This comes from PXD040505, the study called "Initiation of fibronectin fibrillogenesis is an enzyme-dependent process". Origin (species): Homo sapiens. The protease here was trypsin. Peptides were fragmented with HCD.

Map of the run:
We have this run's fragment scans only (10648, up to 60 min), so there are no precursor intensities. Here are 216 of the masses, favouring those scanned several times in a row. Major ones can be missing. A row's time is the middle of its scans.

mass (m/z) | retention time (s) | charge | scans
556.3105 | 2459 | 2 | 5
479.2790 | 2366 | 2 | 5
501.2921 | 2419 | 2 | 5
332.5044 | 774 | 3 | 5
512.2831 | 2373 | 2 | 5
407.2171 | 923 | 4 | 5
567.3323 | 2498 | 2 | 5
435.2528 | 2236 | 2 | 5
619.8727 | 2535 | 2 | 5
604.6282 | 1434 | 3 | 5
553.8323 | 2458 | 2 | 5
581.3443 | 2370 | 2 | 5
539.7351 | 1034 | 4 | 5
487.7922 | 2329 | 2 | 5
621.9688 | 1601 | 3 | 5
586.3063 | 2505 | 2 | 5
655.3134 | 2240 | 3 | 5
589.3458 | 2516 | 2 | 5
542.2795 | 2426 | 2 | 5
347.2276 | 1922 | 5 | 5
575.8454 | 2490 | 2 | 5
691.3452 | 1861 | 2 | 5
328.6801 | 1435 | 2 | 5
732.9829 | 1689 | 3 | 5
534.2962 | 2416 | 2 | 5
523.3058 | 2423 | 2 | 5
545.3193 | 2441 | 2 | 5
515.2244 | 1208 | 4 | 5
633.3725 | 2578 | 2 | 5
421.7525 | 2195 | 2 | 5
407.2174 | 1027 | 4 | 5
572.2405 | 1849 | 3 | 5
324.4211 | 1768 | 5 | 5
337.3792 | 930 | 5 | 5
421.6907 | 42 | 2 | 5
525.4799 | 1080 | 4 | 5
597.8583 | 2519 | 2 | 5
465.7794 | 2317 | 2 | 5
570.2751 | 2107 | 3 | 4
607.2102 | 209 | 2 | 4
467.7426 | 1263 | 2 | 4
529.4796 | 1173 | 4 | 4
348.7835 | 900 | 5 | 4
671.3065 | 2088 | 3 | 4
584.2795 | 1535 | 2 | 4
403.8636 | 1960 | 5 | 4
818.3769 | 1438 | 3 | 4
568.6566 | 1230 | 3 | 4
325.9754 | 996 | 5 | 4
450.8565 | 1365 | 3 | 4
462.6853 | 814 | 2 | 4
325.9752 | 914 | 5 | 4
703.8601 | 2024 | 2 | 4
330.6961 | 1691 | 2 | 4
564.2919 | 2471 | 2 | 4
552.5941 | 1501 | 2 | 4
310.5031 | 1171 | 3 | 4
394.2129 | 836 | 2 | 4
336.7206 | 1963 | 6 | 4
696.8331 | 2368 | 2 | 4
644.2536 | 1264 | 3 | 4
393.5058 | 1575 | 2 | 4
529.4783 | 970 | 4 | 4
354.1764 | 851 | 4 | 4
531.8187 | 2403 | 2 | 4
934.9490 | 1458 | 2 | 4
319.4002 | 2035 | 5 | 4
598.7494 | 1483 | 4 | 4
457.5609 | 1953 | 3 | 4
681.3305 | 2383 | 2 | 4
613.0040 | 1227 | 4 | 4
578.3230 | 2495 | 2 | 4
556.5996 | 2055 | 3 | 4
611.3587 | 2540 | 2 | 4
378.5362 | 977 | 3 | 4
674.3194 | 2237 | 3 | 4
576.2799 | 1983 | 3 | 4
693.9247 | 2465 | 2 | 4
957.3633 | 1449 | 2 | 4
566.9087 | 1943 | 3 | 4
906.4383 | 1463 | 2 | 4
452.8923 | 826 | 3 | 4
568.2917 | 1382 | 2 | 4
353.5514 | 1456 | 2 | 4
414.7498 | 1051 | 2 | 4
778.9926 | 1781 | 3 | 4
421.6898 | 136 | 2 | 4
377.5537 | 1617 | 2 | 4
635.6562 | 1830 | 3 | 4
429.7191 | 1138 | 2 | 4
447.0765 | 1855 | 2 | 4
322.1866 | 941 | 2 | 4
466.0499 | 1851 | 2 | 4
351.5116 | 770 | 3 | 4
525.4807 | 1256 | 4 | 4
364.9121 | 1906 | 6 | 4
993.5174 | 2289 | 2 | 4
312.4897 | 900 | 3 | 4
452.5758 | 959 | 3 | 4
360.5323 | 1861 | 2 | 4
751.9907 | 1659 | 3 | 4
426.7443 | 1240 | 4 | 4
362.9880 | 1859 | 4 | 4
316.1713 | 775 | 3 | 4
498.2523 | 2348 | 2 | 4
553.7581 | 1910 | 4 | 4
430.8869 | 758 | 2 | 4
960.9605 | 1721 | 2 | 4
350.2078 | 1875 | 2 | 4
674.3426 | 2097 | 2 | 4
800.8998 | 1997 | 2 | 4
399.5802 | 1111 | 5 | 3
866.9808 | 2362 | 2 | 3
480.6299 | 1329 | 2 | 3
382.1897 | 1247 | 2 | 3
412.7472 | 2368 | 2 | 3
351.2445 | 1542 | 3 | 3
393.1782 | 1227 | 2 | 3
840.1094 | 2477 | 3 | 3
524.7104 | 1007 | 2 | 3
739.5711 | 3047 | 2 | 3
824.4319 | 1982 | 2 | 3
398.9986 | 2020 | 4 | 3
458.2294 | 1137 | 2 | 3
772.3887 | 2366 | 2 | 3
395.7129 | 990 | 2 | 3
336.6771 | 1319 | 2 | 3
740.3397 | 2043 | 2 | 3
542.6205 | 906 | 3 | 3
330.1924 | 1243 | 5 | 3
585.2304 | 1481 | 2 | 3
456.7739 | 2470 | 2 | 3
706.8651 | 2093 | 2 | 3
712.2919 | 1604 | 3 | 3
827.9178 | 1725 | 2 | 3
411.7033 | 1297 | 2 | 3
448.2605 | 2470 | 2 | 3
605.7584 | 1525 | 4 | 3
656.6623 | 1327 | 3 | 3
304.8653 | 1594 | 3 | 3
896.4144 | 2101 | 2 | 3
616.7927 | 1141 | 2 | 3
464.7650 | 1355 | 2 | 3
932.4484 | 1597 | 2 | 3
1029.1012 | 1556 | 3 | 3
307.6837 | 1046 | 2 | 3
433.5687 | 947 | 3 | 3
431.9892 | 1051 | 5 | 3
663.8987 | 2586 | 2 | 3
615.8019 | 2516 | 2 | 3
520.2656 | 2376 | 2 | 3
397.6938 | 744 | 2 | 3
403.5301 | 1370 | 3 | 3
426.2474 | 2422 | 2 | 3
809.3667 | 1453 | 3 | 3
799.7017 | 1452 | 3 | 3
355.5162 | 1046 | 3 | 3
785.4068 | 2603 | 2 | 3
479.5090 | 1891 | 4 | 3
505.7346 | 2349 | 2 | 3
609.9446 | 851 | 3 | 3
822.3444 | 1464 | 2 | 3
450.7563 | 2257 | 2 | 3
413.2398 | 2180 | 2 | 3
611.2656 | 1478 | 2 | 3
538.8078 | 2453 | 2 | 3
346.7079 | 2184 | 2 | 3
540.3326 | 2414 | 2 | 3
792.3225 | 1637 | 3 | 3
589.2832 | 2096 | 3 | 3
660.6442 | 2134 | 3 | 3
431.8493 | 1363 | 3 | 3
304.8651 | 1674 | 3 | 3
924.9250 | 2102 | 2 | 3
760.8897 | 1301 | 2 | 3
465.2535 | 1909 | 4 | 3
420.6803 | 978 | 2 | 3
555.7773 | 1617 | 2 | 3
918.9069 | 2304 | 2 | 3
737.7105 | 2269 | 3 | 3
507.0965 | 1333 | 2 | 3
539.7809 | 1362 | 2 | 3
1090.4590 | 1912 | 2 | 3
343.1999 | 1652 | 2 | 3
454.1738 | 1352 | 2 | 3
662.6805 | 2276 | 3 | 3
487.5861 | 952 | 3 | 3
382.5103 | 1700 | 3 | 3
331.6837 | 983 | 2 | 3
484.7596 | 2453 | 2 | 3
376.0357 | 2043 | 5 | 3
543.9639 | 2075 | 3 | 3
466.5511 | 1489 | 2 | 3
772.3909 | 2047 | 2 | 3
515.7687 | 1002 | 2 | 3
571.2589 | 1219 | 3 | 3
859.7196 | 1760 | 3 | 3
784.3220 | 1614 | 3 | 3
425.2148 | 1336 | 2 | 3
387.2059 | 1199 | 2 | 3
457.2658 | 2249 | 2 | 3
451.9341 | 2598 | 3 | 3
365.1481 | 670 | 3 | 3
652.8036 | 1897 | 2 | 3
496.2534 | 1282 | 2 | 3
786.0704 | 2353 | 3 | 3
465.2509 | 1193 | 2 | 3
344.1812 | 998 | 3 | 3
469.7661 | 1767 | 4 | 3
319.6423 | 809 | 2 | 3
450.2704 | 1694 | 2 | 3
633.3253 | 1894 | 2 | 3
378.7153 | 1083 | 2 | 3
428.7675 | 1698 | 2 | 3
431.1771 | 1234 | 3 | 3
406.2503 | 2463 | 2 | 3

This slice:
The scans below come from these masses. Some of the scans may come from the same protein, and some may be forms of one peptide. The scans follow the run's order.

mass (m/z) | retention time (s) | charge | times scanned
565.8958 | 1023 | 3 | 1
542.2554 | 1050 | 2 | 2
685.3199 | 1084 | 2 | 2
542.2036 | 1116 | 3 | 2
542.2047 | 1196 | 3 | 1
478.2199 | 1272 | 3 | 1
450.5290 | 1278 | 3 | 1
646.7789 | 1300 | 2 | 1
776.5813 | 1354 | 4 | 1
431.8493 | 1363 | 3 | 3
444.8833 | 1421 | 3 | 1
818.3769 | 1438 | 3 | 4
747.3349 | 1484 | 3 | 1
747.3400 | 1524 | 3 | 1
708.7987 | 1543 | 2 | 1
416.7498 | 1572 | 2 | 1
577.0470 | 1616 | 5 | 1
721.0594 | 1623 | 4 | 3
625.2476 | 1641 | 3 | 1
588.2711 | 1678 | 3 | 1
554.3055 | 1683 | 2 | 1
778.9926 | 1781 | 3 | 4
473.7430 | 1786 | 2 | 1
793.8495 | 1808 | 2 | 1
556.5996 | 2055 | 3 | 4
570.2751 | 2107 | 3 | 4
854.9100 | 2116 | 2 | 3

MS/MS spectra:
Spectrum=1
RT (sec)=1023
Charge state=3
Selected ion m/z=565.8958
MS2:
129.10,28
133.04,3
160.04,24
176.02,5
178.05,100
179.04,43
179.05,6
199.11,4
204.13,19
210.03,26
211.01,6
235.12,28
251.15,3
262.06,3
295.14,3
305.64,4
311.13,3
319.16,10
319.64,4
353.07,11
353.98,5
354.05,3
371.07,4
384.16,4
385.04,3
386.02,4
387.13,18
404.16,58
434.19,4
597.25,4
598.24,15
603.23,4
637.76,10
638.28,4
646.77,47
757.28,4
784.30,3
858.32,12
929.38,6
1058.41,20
Peak annotations: y2 +GK = 204.13 | y3 +D = 319.16 | y4 +D = 434.19 | y5 +Y = 597.25 | y6 +C[Carbamidomethyl] = 757.28 | y7 +T = 858.32 | y8 +A = 929.38 | y9 +E = 1058.41 | y10^2+ +H = 598.24 | y11^2+ +P = 646.77 | y13^2+ +C[Carbamidomethyl]D = 784.30 | b3 +KC[Carbamidomethyl]D = 404.16 | b5 +PH = 638.28 | b5^2+ = 319.64 | b6^2+ +E = 384.16 | y1-H2O = 129.10 | y11-H2O^2+ = 637.76 | b3-NH3 = 387.13 | b5-NH3^2+ = 311.13 | int(PH) = 235.12 | imm. C(cam) = 133.04
Top candidate: KC[Carbamidomethyl]DPHEATC[Carbamidomethyl]YDDGK (99%)
From: Fibronectin (FN1, P02751)

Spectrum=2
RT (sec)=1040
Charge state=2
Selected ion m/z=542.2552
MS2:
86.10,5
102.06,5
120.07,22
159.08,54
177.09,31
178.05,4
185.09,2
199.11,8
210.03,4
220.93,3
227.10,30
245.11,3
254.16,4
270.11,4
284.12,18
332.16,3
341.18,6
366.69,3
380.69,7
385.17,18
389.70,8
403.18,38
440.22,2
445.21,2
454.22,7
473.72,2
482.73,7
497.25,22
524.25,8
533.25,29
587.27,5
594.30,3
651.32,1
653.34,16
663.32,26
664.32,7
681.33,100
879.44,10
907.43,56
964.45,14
Peak annotations: y1 +T = 120.07 | y2 +G = 177.09 | y4 +PE = 403.18 | y6 +PS = 587.27 | b2 +RP = 254.16 | b5 +GGE = 497.25 | b6 +P = 594.30 | b7 +S = 681.33 | b8^2+ +P = 389.70 | b9 +E = 907.43 | b9^2+ = 454.22 | b10 +G = 964.45 | b10^2+ = 482.73 | y1-H2O = 102.06 | y2-H2O = 159.08 | y4-H2O = 385.17 | b7-H2O = 663.32 | b7-H2O^2+ = 332.16 | b8-H2O^2+ = 380.69 | b9-H2O^2+ = 445.21 | b10-H2O^2+ = 473.72 | a7 = 653.34 | a9 = 879.44 | precursor-H2O^2+ = 533.25 | int(PS) = 185.09 | int(EP-CO) = 199.11 | int(EP) = 227.10 | int(GEP) = 284.12
Top candidate: RPGGEPSPEGT (99%)
From: Fibronectin (FN1, P02751)

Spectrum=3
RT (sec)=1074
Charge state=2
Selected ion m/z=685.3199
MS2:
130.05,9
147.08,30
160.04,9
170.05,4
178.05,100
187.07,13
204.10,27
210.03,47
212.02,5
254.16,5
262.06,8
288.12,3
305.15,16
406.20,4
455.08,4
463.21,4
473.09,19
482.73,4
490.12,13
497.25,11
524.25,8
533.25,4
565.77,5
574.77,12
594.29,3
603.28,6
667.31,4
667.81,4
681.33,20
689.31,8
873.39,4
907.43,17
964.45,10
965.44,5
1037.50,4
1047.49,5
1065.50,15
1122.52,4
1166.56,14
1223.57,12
Against scan 2, the neutral mass is about 286.13 Da heavier. Recurring here: that scan's b2, b5, b7, b9, b10 and b10^2+. Moved by the same mass: scan 2's y1 to 406.20 (y4 here), y2 to 463.21 (y5 here), y4 to 689.31 (y7 here), y6 to 873.39 (y9 here).
Peak annotations: y1 +Q = 147.08 | y2 +G = 204.10 | y3 +T = 305.15 | y4 +T = 406.20 | y5 +G = 463.21 | y7 +PE = 689.31 | y9 +PS = 873.39 | b2 +RP = 254.16 | b5 +GGE = 497.25 | b7 +PS = 681.33 | b9 +PE = 907.43 | b10 +G = 964.45 | b10^2+ = 482.73 | b11 +T = 1065.50 | b11^2+ = 533.25 | b12 +T = 1166.56 | b13 +G = 1223.57 | y1-NH3 = 130.05 | y2-NH3 = 187.07 | y3-NH3 = 288.12 | b11-H2O = 1047.49 | b11-H2O^2+ = 524.25 | b12-H2O^2+ = 574.77 | b13-H2O^2+ = 603.28 | a11 = 1037.50
Top candidate: RPGGEPSPEGTTGQ (99%)
From: Fibronectin (FN1, P02751)

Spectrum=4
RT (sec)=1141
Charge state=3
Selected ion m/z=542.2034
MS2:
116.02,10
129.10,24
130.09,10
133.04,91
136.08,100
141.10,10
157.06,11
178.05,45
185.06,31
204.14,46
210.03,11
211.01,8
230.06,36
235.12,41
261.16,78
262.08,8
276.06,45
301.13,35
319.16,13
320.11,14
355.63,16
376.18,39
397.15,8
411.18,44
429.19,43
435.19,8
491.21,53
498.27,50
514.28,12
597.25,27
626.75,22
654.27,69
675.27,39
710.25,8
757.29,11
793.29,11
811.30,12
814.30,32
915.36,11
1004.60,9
Peak annotations: y2 +GK = 204.14 | y3 +D[Carbamidomethyl] = 376.18 | y4 +D = 491.21 | y5 +Y = 654.27 | y6 +C[Carbamidomethyl] = 814.30 | y7 +T = 915.36 | y10^2+ +HEA = 626.75 | y11^2+ +P = 675.27 | b2 +C[Carbamidomethyl]D = 276.06 | b5^2+ +PHE = 320.11 | b6 +A = 710.25 | b6^2+ = 355.63 | b7 +T = 811.30 | y1-H2O = 129.10 | y1-NH3 = 130.09 | b7-H2O = 793.29 | b7-H2O^2+ = 397.15 | a1 = 133.04 | int(PH) = 235.12 | int(TC[Carbamidomethyl]) = 262.08 | imm. Y = 136.08
Top candidate: C[Carbamidomethyl]DPHEATC[Carbamidomethyl]YDD[Carbamidomethyl]GK (35%); alternatively C[Carbamidomethyl]DPHEATC[Carbamidomethyl]YD[Carbamidomethyl]DGK (35%); alternatively C[Carbamidomethyl]DPHEATC[Carbamidomethyl]YDDGK[Carbamidomethyl] (5%)
From: Fibronectin (FN1, P02751), if the peptide is right

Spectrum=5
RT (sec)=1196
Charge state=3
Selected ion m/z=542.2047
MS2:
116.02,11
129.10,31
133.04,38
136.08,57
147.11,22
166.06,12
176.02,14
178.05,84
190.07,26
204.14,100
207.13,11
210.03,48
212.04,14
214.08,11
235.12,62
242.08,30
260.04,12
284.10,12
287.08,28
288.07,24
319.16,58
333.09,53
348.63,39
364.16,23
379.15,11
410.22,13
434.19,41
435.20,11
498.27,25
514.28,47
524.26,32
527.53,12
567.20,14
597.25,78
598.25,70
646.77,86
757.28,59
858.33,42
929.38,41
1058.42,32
Against scan 1, this peptide measures about 71.07 Da lighter. Recurring here: scan 1's y4, y5, y6, y7, y8, y9, y10^2+ and y11^2+. Shifted by that mass, divided by the ion's charge: that scan's b3 to 333.09 (b2 here), b5 to 567.20 (b4 here), b5^2+ to 284.10 (b4^2+ here), b6^2+ to 348.63 (b5^2+ here).
Peak annotations: y1 +K = 147.11 | y2 +G = 204.14 | y3 +D = 319.16 | y4 +D = 434.19 | y5 +Y = 597.25 | y6 +C[Carbamidomethyl] = 757.28 | y6^2+ = 379.15 | y7 +T = 858.33 | y8 +A = 929.38 | y9 +E = 1058.42 | y10^2+ +H = 598.25 | y11^2+ +P = 646.77 | b2 +[Carbamidomethyl]-C[Carbamidomethyl]D = 333.09 | b4 +PH = 567.20 | b4^2+ = 284.10 | b5^2+ +E = 348.63 | y1-H2O = 129.10 | a1 = 190.07 | int(PH-CO) = 207.13 | int(PH) = 235.12 | int(PHE) = 364.16 | int(PHEA) = 435.20 | imm. C(cam) = 133.04 | imm. Y = 136.08
Top candidate: [Carbamidomethyl]-C[Carbamidomethyl]DPHEATC[Carbamidomethyl]YDDGK (50%); alternatively C[Carbamidomethyl]D[Carbamidomethyl]PHEATC[Carbamidomethyl]YDDGK (25%)
From: Fibronectin (FN1, P02751), if the peptide is right

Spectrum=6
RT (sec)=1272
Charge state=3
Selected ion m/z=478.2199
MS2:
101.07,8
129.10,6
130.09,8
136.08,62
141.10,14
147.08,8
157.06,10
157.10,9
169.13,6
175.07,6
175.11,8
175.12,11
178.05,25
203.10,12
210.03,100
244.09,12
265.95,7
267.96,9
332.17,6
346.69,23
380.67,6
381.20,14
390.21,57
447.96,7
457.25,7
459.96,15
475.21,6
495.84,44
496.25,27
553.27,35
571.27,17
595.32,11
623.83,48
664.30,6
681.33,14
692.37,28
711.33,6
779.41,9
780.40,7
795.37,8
Peak annotations: y1 +R = 175.12 | y3 +SQ = 390.21 | y4 +Y = 553.27 | y5 +Q = 681.33 | y6 +N = 795.37 | b2 +TT = 203.10 | b5 +GQS = 475.21 | y5-NH3 = 664.30 | y5-H2O^2+ = 332.17 | a2 = 175.11 | imm. Q = 101.07 | imm. Y = 136.08
Top candidate: TTGQSYNQYSQR (99%)
From: Fibronectin (FN1, P02751)

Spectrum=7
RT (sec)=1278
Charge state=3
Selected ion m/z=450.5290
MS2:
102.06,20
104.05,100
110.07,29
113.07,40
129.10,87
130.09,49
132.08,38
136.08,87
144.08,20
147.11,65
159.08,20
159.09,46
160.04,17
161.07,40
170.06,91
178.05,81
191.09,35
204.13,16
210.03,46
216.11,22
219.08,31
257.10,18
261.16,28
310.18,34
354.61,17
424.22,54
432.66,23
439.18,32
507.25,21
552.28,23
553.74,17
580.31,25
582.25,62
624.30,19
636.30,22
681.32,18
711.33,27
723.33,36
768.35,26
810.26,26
Peak annotations: y1 +K = 147.11 | y2 +Y = 310.18 | y3 +N = 424.22 | y5 +GV = 580.31 | y9^2+ = 582.25 | y1-H2O = 129.10 | y1-NH3 = 130.09 | b6-NH3 = 810.26 | imm. H = 110.07 | imm. Y = 136.08 | imm. W = 159.09
Top candidate: WC[Carbamidomethyl]H[Carbamidomethyl]DNGVNYK (40%); alternatively [Carbamidomethyl]-WC[Carbamidomethyl]HDNGVNYK (15%); alternatively WC[Carbamidomethyl]HD[Carbamidomethyl]NGVNYK (15%)
From: Fibronectin (FN1, P02751), if the peptide is right

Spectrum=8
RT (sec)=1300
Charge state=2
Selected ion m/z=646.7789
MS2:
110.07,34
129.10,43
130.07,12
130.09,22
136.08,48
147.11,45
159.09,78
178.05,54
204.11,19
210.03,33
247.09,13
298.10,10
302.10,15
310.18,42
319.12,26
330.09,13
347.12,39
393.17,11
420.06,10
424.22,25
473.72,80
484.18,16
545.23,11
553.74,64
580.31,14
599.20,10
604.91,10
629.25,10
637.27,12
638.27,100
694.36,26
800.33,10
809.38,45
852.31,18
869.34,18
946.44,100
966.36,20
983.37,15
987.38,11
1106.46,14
Peak annotations: y1 +K = 147.11 | y2 +Y = 310.18 | y3 +N = 424.22 | y5 +GV = 580.31 | y6 +N = 694.36 | y7 +D = 809.38 | y8 +H = 946.44 | y8^2+ = 473.72 | y9 +C[Carbamidomethyl] = 1106.46 | y9^2+ = 553.74 | b2 +WC[Carbamidomethyl] = 347.12 | b3 +H = 484.18 | b4 +D = 599.20 | b7 +NGV = 869.34 | b8 +N = 983.37 | y1-H2O = 129.10 | y1-NH3 = 130.09 | y9-NH3^2+ = 545.23 | b7-NH3 = 852.31 | b8-NH3 = 966.36 | a2 = 319.12 | precursor-NH3^2+ = 638.27 | int(C[Carbamidomethyl]H) = 298.10 | imm. H = 110.07 | imm. Y = 136.08 | imm. W = 159.09
Top candidate: WC[Carbamidomethyl]HDNGVNYK (99%)
From: Fibronectin (FN1, P02751)

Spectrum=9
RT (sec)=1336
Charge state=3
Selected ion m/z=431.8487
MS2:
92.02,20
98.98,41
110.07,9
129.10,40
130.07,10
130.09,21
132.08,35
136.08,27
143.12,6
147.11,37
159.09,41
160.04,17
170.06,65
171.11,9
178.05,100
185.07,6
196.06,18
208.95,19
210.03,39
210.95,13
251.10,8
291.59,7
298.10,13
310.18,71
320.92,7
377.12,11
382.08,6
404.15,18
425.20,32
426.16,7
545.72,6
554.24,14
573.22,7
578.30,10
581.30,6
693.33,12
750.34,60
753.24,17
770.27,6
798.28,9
Against scan 8, this peptide measures about 0.98 Da heavier. Recurring here: that scan's y1 and y2. Moved by the same mass, divided by the ion's charge: scan 8's y3 to 425.20, y5 to 581.30, y9^2+ to 554.24.
Peak annotations: y1 +K = 147.11 | y2 +Y = 310.18 | y3 +N[Deamidated] = 425.20 | y5 +GV = 581.30 | y9^2+ = 554.24 | b6 = 770.27 | y1-H2O = 129.10 | y1-NH3 = 130.09 | y9-NH3^2+ = 545.72 | b6-NH3 = 753.24 | b6-NH3^2+ = 377.12 | b7-H2O^2+ = 426.16 | imm. H = 110.07 | imm. Y = 136.08 | imm. W = 159.09
Top candidate: WC[Carbamidomethyl]HDNGVN[Deamidated]YK (99%)
From: Fibronectin (FN1, P02751)

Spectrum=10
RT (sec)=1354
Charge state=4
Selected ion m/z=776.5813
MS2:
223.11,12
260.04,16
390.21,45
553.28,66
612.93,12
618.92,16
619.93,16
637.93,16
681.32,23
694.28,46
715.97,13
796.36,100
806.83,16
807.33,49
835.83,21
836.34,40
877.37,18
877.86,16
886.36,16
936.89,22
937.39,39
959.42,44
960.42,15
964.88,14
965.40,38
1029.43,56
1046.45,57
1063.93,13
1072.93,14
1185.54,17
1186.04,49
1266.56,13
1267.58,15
Compared with scan 6, this peptide measures about 1670.66 Da heavier. Recurring here: that scan's y3, y4 and y5.
Peak annotations: y3 +SQR = 390.21 | y4 +Y = 553.28 | y5 +Q = 681.32 | y6 +N[Deamidated] = 796.36 | y7 +Y = 959.42 | y8 +S = 1046.45 | b12^2+ = 694.28 | b14^2+ +PE = 807.33 | b15^2+ +G = 835.83 | b16^2+ +T = 886.36 | b17^2+ +T = 936.89 | b18^2+ +G = 965.40 | b19^2+ +Q = 1029.43 | b20^2+ +S = 1072.93 | b16-NH3^2+ = 877.86 | b20-H2O^2+ = 1063.93 | b17^2+ iso1 = 937.39
Top candidate: C[Carbamidomethyl]DN[Deamidated]C[Carbamidomethyl]RRPGGEPSPEGTTGQSYN[Deamidated]QYSQR (75%); alternatively C[Carbamidomethyl]DN[Deamidated]C[Carbamidomethyl]RRPGGEPSPEGTTGQSYNQ[Deamidated]YSQR (5%)
From: Fibronectin (FN1, P02751), if the peptide is right

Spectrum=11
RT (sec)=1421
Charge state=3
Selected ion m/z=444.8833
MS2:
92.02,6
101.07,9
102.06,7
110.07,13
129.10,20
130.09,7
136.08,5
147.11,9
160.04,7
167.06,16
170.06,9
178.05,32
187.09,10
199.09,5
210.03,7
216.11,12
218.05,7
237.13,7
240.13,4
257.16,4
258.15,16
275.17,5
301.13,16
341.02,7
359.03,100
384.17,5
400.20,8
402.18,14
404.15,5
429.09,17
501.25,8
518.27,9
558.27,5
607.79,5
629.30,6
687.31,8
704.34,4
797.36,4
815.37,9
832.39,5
Peak annotations: nothing assigned
Top candidate: no peptide assigned

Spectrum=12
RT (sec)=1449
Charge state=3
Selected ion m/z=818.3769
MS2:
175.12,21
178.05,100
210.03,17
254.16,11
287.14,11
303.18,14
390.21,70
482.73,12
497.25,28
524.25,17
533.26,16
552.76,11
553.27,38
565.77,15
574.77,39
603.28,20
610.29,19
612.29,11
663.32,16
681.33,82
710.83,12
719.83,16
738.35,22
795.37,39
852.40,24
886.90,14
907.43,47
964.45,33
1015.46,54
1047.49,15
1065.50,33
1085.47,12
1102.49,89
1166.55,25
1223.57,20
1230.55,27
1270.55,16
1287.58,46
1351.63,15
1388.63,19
Peak annotations: nothing assigned
Top candidate: unknown

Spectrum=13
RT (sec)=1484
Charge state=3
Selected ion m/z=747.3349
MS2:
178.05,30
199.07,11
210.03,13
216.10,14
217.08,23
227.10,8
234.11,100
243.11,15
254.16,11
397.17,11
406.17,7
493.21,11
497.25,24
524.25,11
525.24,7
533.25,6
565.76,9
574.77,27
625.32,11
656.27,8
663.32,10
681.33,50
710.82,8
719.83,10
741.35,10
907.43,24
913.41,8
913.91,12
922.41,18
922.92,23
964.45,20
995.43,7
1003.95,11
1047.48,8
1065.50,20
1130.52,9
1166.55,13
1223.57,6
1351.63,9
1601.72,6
Compared with scan 3, the neutral mass is about 870.36 Da heavier. Recurring here: that scan's b5, b7, b9, b10, b11, b11^2+, b12 and b13.
Peak annotations: y2 +SQ = 234.11 | y3 +Y = 397.17 | y4 +Q = 525.24 | b2 +RP = 254.16 | b5 +GGE = 497.25 | b7 +PS = 681.33 | b9 +PE = 907.43 | b10 +G = 964.45 | b11 +T = 1065.50 | b11^2+ = 533.25 | b12 +T = 1166.55 | b13 +G = 1223.57 | b14 +Q = 1351.63 | b15^2+ +S = 719.83 | b16 +Y = 1601.72 | b18^2+ +NQ = 922.41 | b19^2+ +Y = 1003.95 | y2-H2O = 216.10 | y2-NH3 = 217.08 | b7-H2O = 663.32 | b11-H2O = 1047.48 | b11-H2O^2+ = 524.25 | b12-H2O^2+ = 574.77 | b15-H2O^2+ = 710.82 | b18-H2O^2+ = 913.41 | b18-NH3^2+ = 913.91 | b19-NH3^2+ = 995.43 | int(EP) = 227.10 | int(NQ) = 243.11 | int(YNQ) = 406.17 | int(QSYN) = 493.21 | b18^2+ iso1 = 922.92
Top candidate: RPGGEPSPEGTTGQSYNQYSQ (99%)
From: Fibronectin (FN1, P02751)

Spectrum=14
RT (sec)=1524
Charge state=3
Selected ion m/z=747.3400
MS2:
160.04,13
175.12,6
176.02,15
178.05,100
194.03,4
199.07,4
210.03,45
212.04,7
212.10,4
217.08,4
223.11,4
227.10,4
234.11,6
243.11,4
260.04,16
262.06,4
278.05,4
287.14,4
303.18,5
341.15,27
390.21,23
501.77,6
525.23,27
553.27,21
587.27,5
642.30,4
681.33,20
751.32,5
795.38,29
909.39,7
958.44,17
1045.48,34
Relative to scan 6, this peptide measures about 807.36 Da heavier. The peaks in common include that scan's y1, y3, y4, y5 and y6.
Peak annotations: y1 +R = 175.12 | y2 +Q = 303.18 | y3 +S = 390.21 | y4 +Y = 553.27 | y5 +Q = 681.33 | y6 +N = 795.38 | y7 +Y = 958.44 | y8 +S = 1045.48 | y9^2+ +Q = 587.27 | b3 +PGG = 212.10 | b4 +E = 341.15 | b6 +PS = 525.23 | b8 +PE = 751.32 | b10 +GT = 909.39 | int(EP) = 227.10 | int(NQ) = 243.11 | int(TGQ) = 287.14
Top candidate: PGGEPSPEGTTGQSYNQYSQR (99%)
From: Fibronectin (FN1, P02751)

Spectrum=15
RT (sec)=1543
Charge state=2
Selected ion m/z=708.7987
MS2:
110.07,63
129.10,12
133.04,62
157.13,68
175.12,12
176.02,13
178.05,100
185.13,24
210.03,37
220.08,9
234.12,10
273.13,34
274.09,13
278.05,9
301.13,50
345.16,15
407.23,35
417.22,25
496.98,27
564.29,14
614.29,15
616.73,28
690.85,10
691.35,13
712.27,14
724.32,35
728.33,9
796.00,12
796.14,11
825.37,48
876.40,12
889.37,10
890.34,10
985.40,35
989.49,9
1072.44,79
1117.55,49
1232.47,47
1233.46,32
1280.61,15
Peak annotations: y1 +R = 175.12 | y4 +GGQ = 417.22 | y5 +F = 564.29 | y6 +C[Carbamidomethyl] = 724.32 | y7 +T = 825.37 | y8 +C[Carbamidomethyl] = 985.40 | y9 +S = 1072.44 | y10 +C[Carbamidomethyl] = 1232.47 | y10^2+ = 616.73 | b2 +AI = 185.13 | b3 +C[Carbamidomethyl] = 345.16 | a2 = 157.13 | imm. C(cam) = 133.04
Top candidate: AIC[Carbamidomethyl]SC[Carbamidomethyl]TC[Carbamidomethyl]FGGQR (99%)
From: Fibronectin (FN1, P02751)

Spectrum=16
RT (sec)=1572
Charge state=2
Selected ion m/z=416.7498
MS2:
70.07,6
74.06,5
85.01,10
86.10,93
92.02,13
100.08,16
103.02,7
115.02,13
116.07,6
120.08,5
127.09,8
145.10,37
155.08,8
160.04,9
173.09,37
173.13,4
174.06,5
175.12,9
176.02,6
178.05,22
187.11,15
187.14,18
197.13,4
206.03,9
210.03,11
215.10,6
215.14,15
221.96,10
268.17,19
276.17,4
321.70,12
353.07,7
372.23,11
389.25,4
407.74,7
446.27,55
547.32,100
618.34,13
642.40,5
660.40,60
Peak annotations: y1 +R = 175.12 | y2 +T = 276.17 | y3 +L = 389.25 | y4 +G = 446.27 | y5 +T = 547.32 | y6 +L = 660.40 | b2 +AT = 173.09 | y3-NH3 = 372.23 | y6-H2O = 642.40 | y6-H2O^2+ = 321.70 | b2-H2O = 155.08 | b3-H2O = 268.17 | a2 = 145.10 | precursor-H2O^2+ = 407.74 | int(TL-CO) = 187.14 | int(TL-H2O) = 197.13 | int(TL) = 215.14 | imm. T = 74.06 | imm. L/I = 86.10
Top candidate: ATLTGLTR (99%)
From: Fibronectin (FN1, P02751)

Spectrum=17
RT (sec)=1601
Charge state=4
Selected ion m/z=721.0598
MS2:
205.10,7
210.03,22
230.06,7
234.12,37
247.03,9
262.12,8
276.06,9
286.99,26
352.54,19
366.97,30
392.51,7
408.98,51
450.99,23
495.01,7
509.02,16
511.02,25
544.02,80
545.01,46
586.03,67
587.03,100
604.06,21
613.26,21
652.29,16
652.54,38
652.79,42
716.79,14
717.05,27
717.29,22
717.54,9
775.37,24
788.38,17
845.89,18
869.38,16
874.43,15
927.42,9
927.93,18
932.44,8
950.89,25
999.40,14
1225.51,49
Peak annotations: y6 = 775.37 | y7 +V = 874.43 | y13^2+ = 788.38 | y14^2+ +D = 845.89 | y15^2+ +Y = 927.42 | y21^3+ = 869.38 | y21^4+ = 652.29 | b2 +C[Carbamidomethyl]D = 276.06 | precursor-NH3^4+ = 716.79 | y21^4+ iso1 = 652.54 | y21^4+ iso2 = 652.79 | y15^2+ iso1 = 927.93
Top candidate: C[Carbamidomethyl]DPH[Carbamidomethyl]EATC[Carbamidomethyl]YDDGKTYHVGEQWQK (25%); alternatively C[Carbamidomethyl]DPHE[Carbamidomethyl]ATC[Carbamidomethyl]YDDGKTYHVGEQWQK (10%)
From: Fibronectin (FN1, P02751), if the peptide is right

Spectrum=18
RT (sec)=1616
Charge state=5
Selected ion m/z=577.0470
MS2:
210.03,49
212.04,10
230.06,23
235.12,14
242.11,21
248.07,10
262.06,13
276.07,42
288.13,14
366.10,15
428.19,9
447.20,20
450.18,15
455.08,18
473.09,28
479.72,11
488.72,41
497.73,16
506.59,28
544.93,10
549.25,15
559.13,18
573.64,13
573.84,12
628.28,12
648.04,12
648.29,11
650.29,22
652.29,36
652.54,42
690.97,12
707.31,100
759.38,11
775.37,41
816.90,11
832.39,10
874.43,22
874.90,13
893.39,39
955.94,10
Peak annotations: y6 = 775.37 | y12^2+ = 759.38 | y12^3+ = 506.59 | y13^2+ +D = 816.90 | y13^3+ = 544.93 | y15^2+ +YD = 955.94 | y16^3+ +C[Carbamidomethyl] = 690.97 | b2 +C[Carbamidomethyl]D = 276.07 | a2 = 248.07 | precursor-NH3^5+ = 573.64 | precursor-NH3^5+ iso1 = 573.84
Top candidate: C[Carbamidomethyl]DPHEATC[Carbamidomethyl]YDDGKTYH[Carbamidomethyl]VGEQWQK (25%); alternatively C[Carbamidomethyl]DPHEATC[Carbamidomethyl]YDDGK[Carbamidomethyl]TYHVGEQWQK (10%)
From: Fibronectin (FN1, P02751), if the peptide is right

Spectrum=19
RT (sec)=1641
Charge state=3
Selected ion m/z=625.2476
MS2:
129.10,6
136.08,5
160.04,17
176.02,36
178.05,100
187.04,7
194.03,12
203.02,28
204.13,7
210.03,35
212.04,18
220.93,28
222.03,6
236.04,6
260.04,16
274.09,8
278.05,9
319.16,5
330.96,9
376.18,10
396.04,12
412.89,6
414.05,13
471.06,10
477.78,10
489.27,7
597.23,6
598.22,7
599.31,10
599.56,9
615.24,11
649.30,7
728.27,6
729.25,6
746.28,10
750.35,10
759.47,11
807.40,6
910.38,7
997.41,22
Peak annotations: y2 +GK = 204.13 | y3 +N[Deamidated] = 319.16 | y4 +G = 376.18 | y5 +L = 489.27 | y6 +C[Carbamidomethyl] = 649.30 | y7 +T = 750.35 | y8 +C[Carbamidomethyl] = 910.38 | y9 +S = 997.41 | b6 = 615.24 | b7 +M = 746.28 | y1-H2O = 129.10 | b6-H2O = 597.23 | b6-NH3 = 598.22 | b7-H2O = 728.27 | b7-NH3 = 729.25
Top candidate: QGEN[Deamidated]GQMMSC[Carbamidomethyl]TC[Carbamidomethyl]LGN[Deamidated]GK (90%)
From: Fibronectin (FN1, P02751)

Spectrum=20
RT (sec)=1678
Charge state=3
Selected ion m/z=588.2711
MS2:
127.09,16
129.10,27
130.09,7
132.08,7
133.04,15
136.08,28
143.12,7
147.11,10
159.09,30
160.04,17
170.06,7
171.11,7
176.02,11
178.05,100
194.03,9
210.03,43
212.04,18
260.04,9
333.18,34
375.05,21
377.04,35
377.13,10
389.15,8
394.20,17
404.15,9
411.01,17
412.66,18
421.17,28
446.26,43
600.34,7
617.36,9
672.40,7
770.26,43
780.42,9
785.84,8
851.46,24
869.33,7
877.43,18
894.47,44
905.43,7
Relative to scan 8, the neutral mass is about 470.25 Da heavier. Recurring here: that scan's b7 and y1. Shifted by that mass: scan 8's y2 to 780.42 (y6 here), y3 to 894.47 (y7 here).
Peak annotations: y1 +K = 147.11 | y3 +GE = 333.18 | y4 +I = 446.26 | y5 +K[Carbamyl] = 617.36 | y6 +Y = 780.42 | y7 +N = 894.47 | b6 = 770.26 | b7 +V = 869.33 | y1-H2O = 129.10 | y1-NH3 = 130.09 | y5-NH3 = 600.34 | y7-NH3 = 877.43 | b6-NH3^2+ = 377.13 | imm. C(cam) = 133.04 | imm. Y = 136.08 | imm. W = 159.09
Top candidate: WC[Carbamidomethyl]HDNGVNYK[Carbamyl]IGEK (90%)
From: Fibronectin (FN1, P02751)

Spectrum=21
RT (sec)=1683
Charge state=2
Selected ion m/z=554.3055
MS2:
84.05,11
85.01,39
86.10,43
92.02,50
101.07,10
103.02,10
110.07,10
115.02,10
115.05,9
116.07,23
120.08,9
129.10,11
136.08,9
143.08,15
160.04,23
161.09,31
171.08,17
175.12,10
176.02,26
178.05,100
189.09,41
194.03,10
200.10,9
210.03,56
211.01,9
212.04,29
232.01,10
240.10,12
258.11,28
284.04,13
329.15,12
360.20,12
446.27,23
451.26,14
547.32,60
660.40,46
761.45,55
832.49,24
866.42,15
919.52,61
Against scan 16, this peptide measures about 275.11 Da heavier. Shared peaks include that scan's y1, y4, y5 and y6.
Peak annotations: y1 +R = 175.12 | y4 +GLT = 446.27 | y5 +T = 547.32 | y6 +L = 660.40 | y7 +T = 761.45 | y8 +A = 832.49 | y9 +S = 919.52 | b2 +ST = 189.09 | y9-H2O^2+ = 451.26 | b2-H2O = 171.08 | b3-H2O = 258.11 | b4-H2O = 329.15 | a2 = 161.09 | imm. L/I = 86.10
Top candidate: STSATLTGLTR (99%)
From: Fibronectin (FN1, P02751)

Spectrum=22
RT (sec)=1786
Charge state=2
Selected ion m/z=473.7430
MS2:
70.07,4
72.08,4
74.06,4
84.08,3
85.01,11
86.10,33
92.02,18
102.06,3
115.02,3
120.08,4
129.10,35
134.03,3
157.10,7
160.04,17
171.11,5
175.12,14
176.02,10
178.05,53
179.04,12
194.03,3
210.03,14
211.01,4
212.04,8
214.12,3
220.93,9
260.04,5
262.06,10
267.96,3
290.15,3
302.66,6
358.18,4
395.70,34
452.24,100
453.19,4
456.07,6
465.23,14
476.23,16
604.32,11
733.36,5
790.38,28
Peak annotations: y1 +R = 175.12 | y2 +D = 290.15 | y3 +W = 476.23 | y4 +K = 604.32 | y4^2+ = 302.66 | y5 +E = 733.36 | y6 +G = 790.38 | y6^2+ = 395.70 | b1 +[Carbamyl]-I = 157.10 | b2 +G = 214.12 | y5-H2O^2+ = 358.18 | a1 = 129.10 | precursor-NH3^2+ = 465.23 | imm. K-NH3 = 84.08 | imm. L/I = 86.10 | imm. E = 102.06
Top candidate: [Carbamyl]-IGEKWDR (85%)
From: Fibronectin (FN1, P02751)

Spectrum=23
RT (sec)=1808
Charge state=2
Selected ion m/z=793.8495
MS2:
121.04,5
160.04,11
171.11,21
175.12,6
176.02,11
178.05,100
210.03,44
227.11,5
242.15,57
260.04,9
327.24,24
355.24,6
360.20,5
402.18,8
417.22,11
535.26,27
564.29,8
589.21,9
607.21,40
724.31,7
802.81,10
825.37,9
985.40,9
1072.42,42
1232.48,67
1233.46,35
Against scan 15, this peptide measures about 170.10 Da heavier. The peaks in common include scan 15's y1, y4, y5, y6, y7, y8, y9 and y10. Moved by the same mass: scan 15's b2 to 355.24 (b4 here).
Peak annotations: y1 +R = 175.12 | y3 +GQ = 360.20 | y4 +G = 417.22 | y5 +F = 564.29 | y6 +C[Carbamidomethyl] = 724.31 | y7 +T = 825.37 | y8 +C[Carbamidomethyl] = 985.40 | y9 +S = 1072.42 | y10 +C[Carbamidomethyl] = 1232.48 | b2 +LG = 171.11 | b3 +A = 242.15 | b4 +I = 355.24 | a4 = 327.24 | int(GAIC[Carbamidomethyl]) = 402.18
Top candidate: LGAIC[Carbamidomethyl]SC[Carbamidomethyl]TC[Carbamidomethyl]FGGQR (99%)
From: Fibronectin (FN1, P02751)

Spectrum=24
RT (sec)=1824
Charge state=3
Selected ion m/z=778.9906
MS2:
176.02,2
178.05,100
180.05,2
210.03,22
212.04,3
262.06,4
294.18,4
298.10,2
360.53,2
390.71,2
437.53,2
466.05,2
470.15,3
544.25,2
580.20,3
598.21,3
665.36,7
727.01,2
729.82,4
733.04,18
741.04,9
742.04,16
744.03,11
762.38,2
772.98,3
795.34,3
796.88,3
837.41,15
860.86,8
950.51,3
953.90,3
Compared with scan 19, this peptide measures about 461.23 Da heavier. Moved by the same mass: that scan's y2 to 665.36 (y6 here), y4 to 837.41 (y8 here), y5 to 950.51 (y9 here).
Peak annotations: y2 +FK = 294.18 | y6 = 665.36 | y7^2+ +N[Deamidated] = 390.71 | y8 +G = 837.41 | y9 +L = 950.51 | y13^2+ = 729.82 | y14^2+ +M = 795.34 | y15^2+ +M = 860.86 | y7-H2O = 762.38 | b3-NH3 = 298.10 | b5-NH3 = 470.15 | b6-NH3 = 598.21 | precursor-H2O^3+ = 772.98
Top candidate: QGEN[Deamidated]GQMMSC[Carbamidomethyl]TC[Carbamidomethyl]LGN[Deamidated]GKGEFK (75%); alternatively QGENGQ[Deamidated]MMSC[Carbamidomethyl]TC[Carbamidomethyl]LGN[Deamidated]GKGEFK (10%)
From: Fibronectin (FN1, P02751)

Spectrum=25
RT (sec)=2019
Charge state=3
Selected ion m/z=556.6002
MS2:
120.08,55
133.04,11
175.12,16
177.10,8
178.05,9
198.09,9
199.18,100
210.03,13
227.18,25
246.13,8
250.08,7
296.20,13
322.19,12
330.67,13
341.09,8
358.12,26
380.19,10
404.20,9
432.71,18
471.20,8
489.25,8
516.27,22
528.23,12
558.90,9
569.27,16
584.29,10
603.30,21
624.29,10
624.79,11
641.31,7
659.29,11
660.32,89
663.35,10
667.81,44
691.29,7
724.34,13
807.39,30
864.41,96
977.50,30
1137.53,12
Peak annotations: nothing assigned
Top candidate: unidentified

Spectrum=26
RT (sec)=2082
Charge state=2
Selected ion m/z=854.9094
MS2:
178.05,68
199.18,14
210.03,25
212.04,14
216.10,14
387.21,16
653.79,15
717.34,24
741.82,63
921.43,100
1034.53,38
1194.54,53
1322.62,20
Peak annotations: y6 = 717.34 | y8 +GF = 921.43 | y10 +C[Carbamidomethyl]L = 1194.54 | y11 +Q = 1322.62 | y12^2+ +C[Carbamidomethyl] = 741.82 | b3 +LLC[Carbamidomethyl] = 387.21 | a2 = 199.18
Top candidate: LLC[Carbamidomethyl]QC[Carbamidomethyl]LGFGSGH[Carbamidomethyl]FR (35%)
From: Fibronectin (FN1, P02751), if the peptide is right

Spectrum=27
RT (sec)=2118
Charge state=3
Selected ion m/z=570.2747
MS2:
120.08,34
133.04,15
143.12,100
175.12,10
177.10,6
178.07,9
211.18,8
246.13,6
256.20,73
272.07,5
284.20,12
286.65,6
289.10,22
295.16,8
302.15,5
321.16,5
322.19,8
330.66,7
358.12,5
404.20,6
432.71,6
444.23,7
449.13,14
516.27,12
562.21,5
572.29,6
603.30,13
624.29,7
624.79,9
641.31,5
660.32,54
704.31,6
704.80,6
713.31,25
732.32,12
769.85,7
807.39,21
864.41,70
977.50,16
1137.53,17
Peak annotations: y1 +R = 175.12 | y2 +F = 322.19 | y4 +GH = 516.27 | y5 +S = 603.30 | y5^2+ = 302.15 | y6 +G = 660.32 | y6^2+ = 330.66 | y7 +F = 807.39 | y7^2+ = 404.20 | y8 +G = 864.41 | y8^2+ = 432.71 | y9 +L = 977.50 | y10 +C[Carbamidomethyl] = 1137.53 | y12^2+ +C[Carbamidomethyl]Q = 713.31 | y13^2+ +L = 769.85 | b2 +[Carbamidomethyl]-LL = 284.20 | b3 +C[Carbamidomethyl] = 444.23 | b4 +Q = 572.29 | b5 +C[Carbamidomethyl] = 732.32 | y11-H2O^2+ = 624.29 | y11-NH3^2+ = 624.79 | y12-H2O^2+ = 704.31 | y12-NH3^2+ = 704.80 | a1 = 143.12 | a2 = 256.20 | int(C[Carbamidomethyl]Q) = 289.10 | int(C[Carbamidomethyl]QC[Carbamidomethyl]) = 449.13 | int(LC[Carbamidomethyl]QC[Carbamidomethyl]) = 562.21 | imm. F = 120.08 | imm. C(cam) = 133.04
Top candidate: [Carbamidomethyl]-LLC[Carbamidomethyl]QC[Carbamidomethyl]LGFGSGHFR (90%)
From: Fibronectin (FN1, P02751)

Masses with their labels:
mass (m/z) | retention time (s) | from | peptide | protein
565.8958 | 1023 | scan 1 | KC[Carbamidomethyl]DPHEATC[Carbamidomethyl]YDDGK | FN1
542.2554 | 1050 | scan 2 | RPGGEPSPEGT | FN1
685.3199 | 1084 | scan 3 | RPGGEPSPEGTTGQ | FN1
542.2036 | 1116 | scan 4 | C[Carbamidomethyl]DPHEATC[Carbamidomethyl]YDD[Carbamidomethyl]GK (only a guess) | FN1, if the peptide is right
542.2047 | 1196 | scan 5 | [Carbamidomethyl]-C[Carbamidomethyl]DPHEATC[Carbamidomethyl]YDDGK (uncertain) | FN1, if the peptide is right
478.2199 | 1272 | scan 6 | TTGQSYNQYSQR | FN1
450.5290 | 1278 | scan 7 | WC[Carbamidomethyl]H[Carbamidomethyl]DNGVNYK (only a guess) | FN1, if the peptide is right
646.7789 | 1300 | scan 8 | WC[Carbamidomethyl]HDNGVNYK | FN1
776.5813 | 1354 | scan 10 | C[Carbamidomethyl]DN[Deamidated]C[Carbamidomethyl]RRPGGEPSPEGTTGQSYN[Deamidated]QYSQR (uncertain) | FN1, if the peptide is right
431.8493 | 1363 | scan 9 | WC[Carbamidomethyl]HDNGVN[Deamidated]YK | FN1
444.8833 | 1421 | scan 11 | no label | -
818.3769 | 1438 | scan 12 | no label | -
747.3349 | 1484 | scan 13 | RPGGEPSPEGTTGQSYNQYSQ | FN1
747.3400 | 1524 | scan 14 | PGGEPSPEGTTGQSYNQYSQR | FN1
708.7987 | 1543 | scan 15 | AIC[Carbamidomethyl]SC[Carbamidomethyl]TC[Carbamidomethyl]FGGQR | FN1
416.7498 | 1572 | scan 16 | ATLTGLTR | FN1
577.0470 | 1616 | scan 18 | C[Carbamidomethyl]DPHEATC[Carbamidomethyl]YDDGKTYH[Carbamidomethyl]VGEQWQK (only a guess) | FN1, if the peptide is right
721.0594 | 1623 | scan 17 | C[Carbamidomethyl]DPH[Carbamidomethyl]EATC[Carbamidomethyl]YDDGKTYHVGEQWQK (only a guess) | FN1, if the peptide is right
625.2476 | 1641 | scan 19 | QGEN[Deamidated]GQMMSC[Carbamidomethyl]TC[Carbamidomethyl]LGN[Deamidated]GK | FN1
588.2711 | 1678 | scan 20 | WC[Carbamidomethyl]HDNGVNYK[Carbamyl]IGEK | FN1
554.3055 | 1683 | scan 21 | STSATLTGLTR | FN1
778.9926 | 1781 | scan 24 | QGEN[Deamidated]GQMMSC[Carbamidomethyl]TC[Carbamidomethyl]LGN[Deamidated]GKGEFK (site uncertain) | FN1
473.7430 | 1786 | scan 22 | [Carbamyl]-IGEKWDR | FN1
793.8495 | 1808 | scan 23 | LGAIC[Carbamidomethyl]SC[Carbamidomethyl]TC[Carbamidomethyl]FGGQR | FN1
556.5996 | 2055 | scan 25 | no label | -
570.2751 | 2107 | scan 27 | [Carbamidomethyl]-LLC[Carbamidomethyl]QC[Carbamidomethyl]LGFGSGHFR | FN1
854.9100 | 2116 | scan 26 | LLC[Carbamidomethyl]QC[Carbamidomethyl]LGFGSGH[Carbamidomethyl]FR (only a guess) | FN1, if the peptide is right

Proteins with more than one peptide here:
- Scans 1, 2, 3, 6, 8, 9, 13, 14, 15, 16, 19, 20, 21, 22, 23, 24 and 27: 16 peptides of Fibronectin (FN1, P02751). These scans cover residues 2245-2255, 2322-2335, 2341-2391, 2404-2417 and 2426-2447 of its 2477 residues. Scans 4, 5, 7, 10, 17, 18 and 26 may belong here too.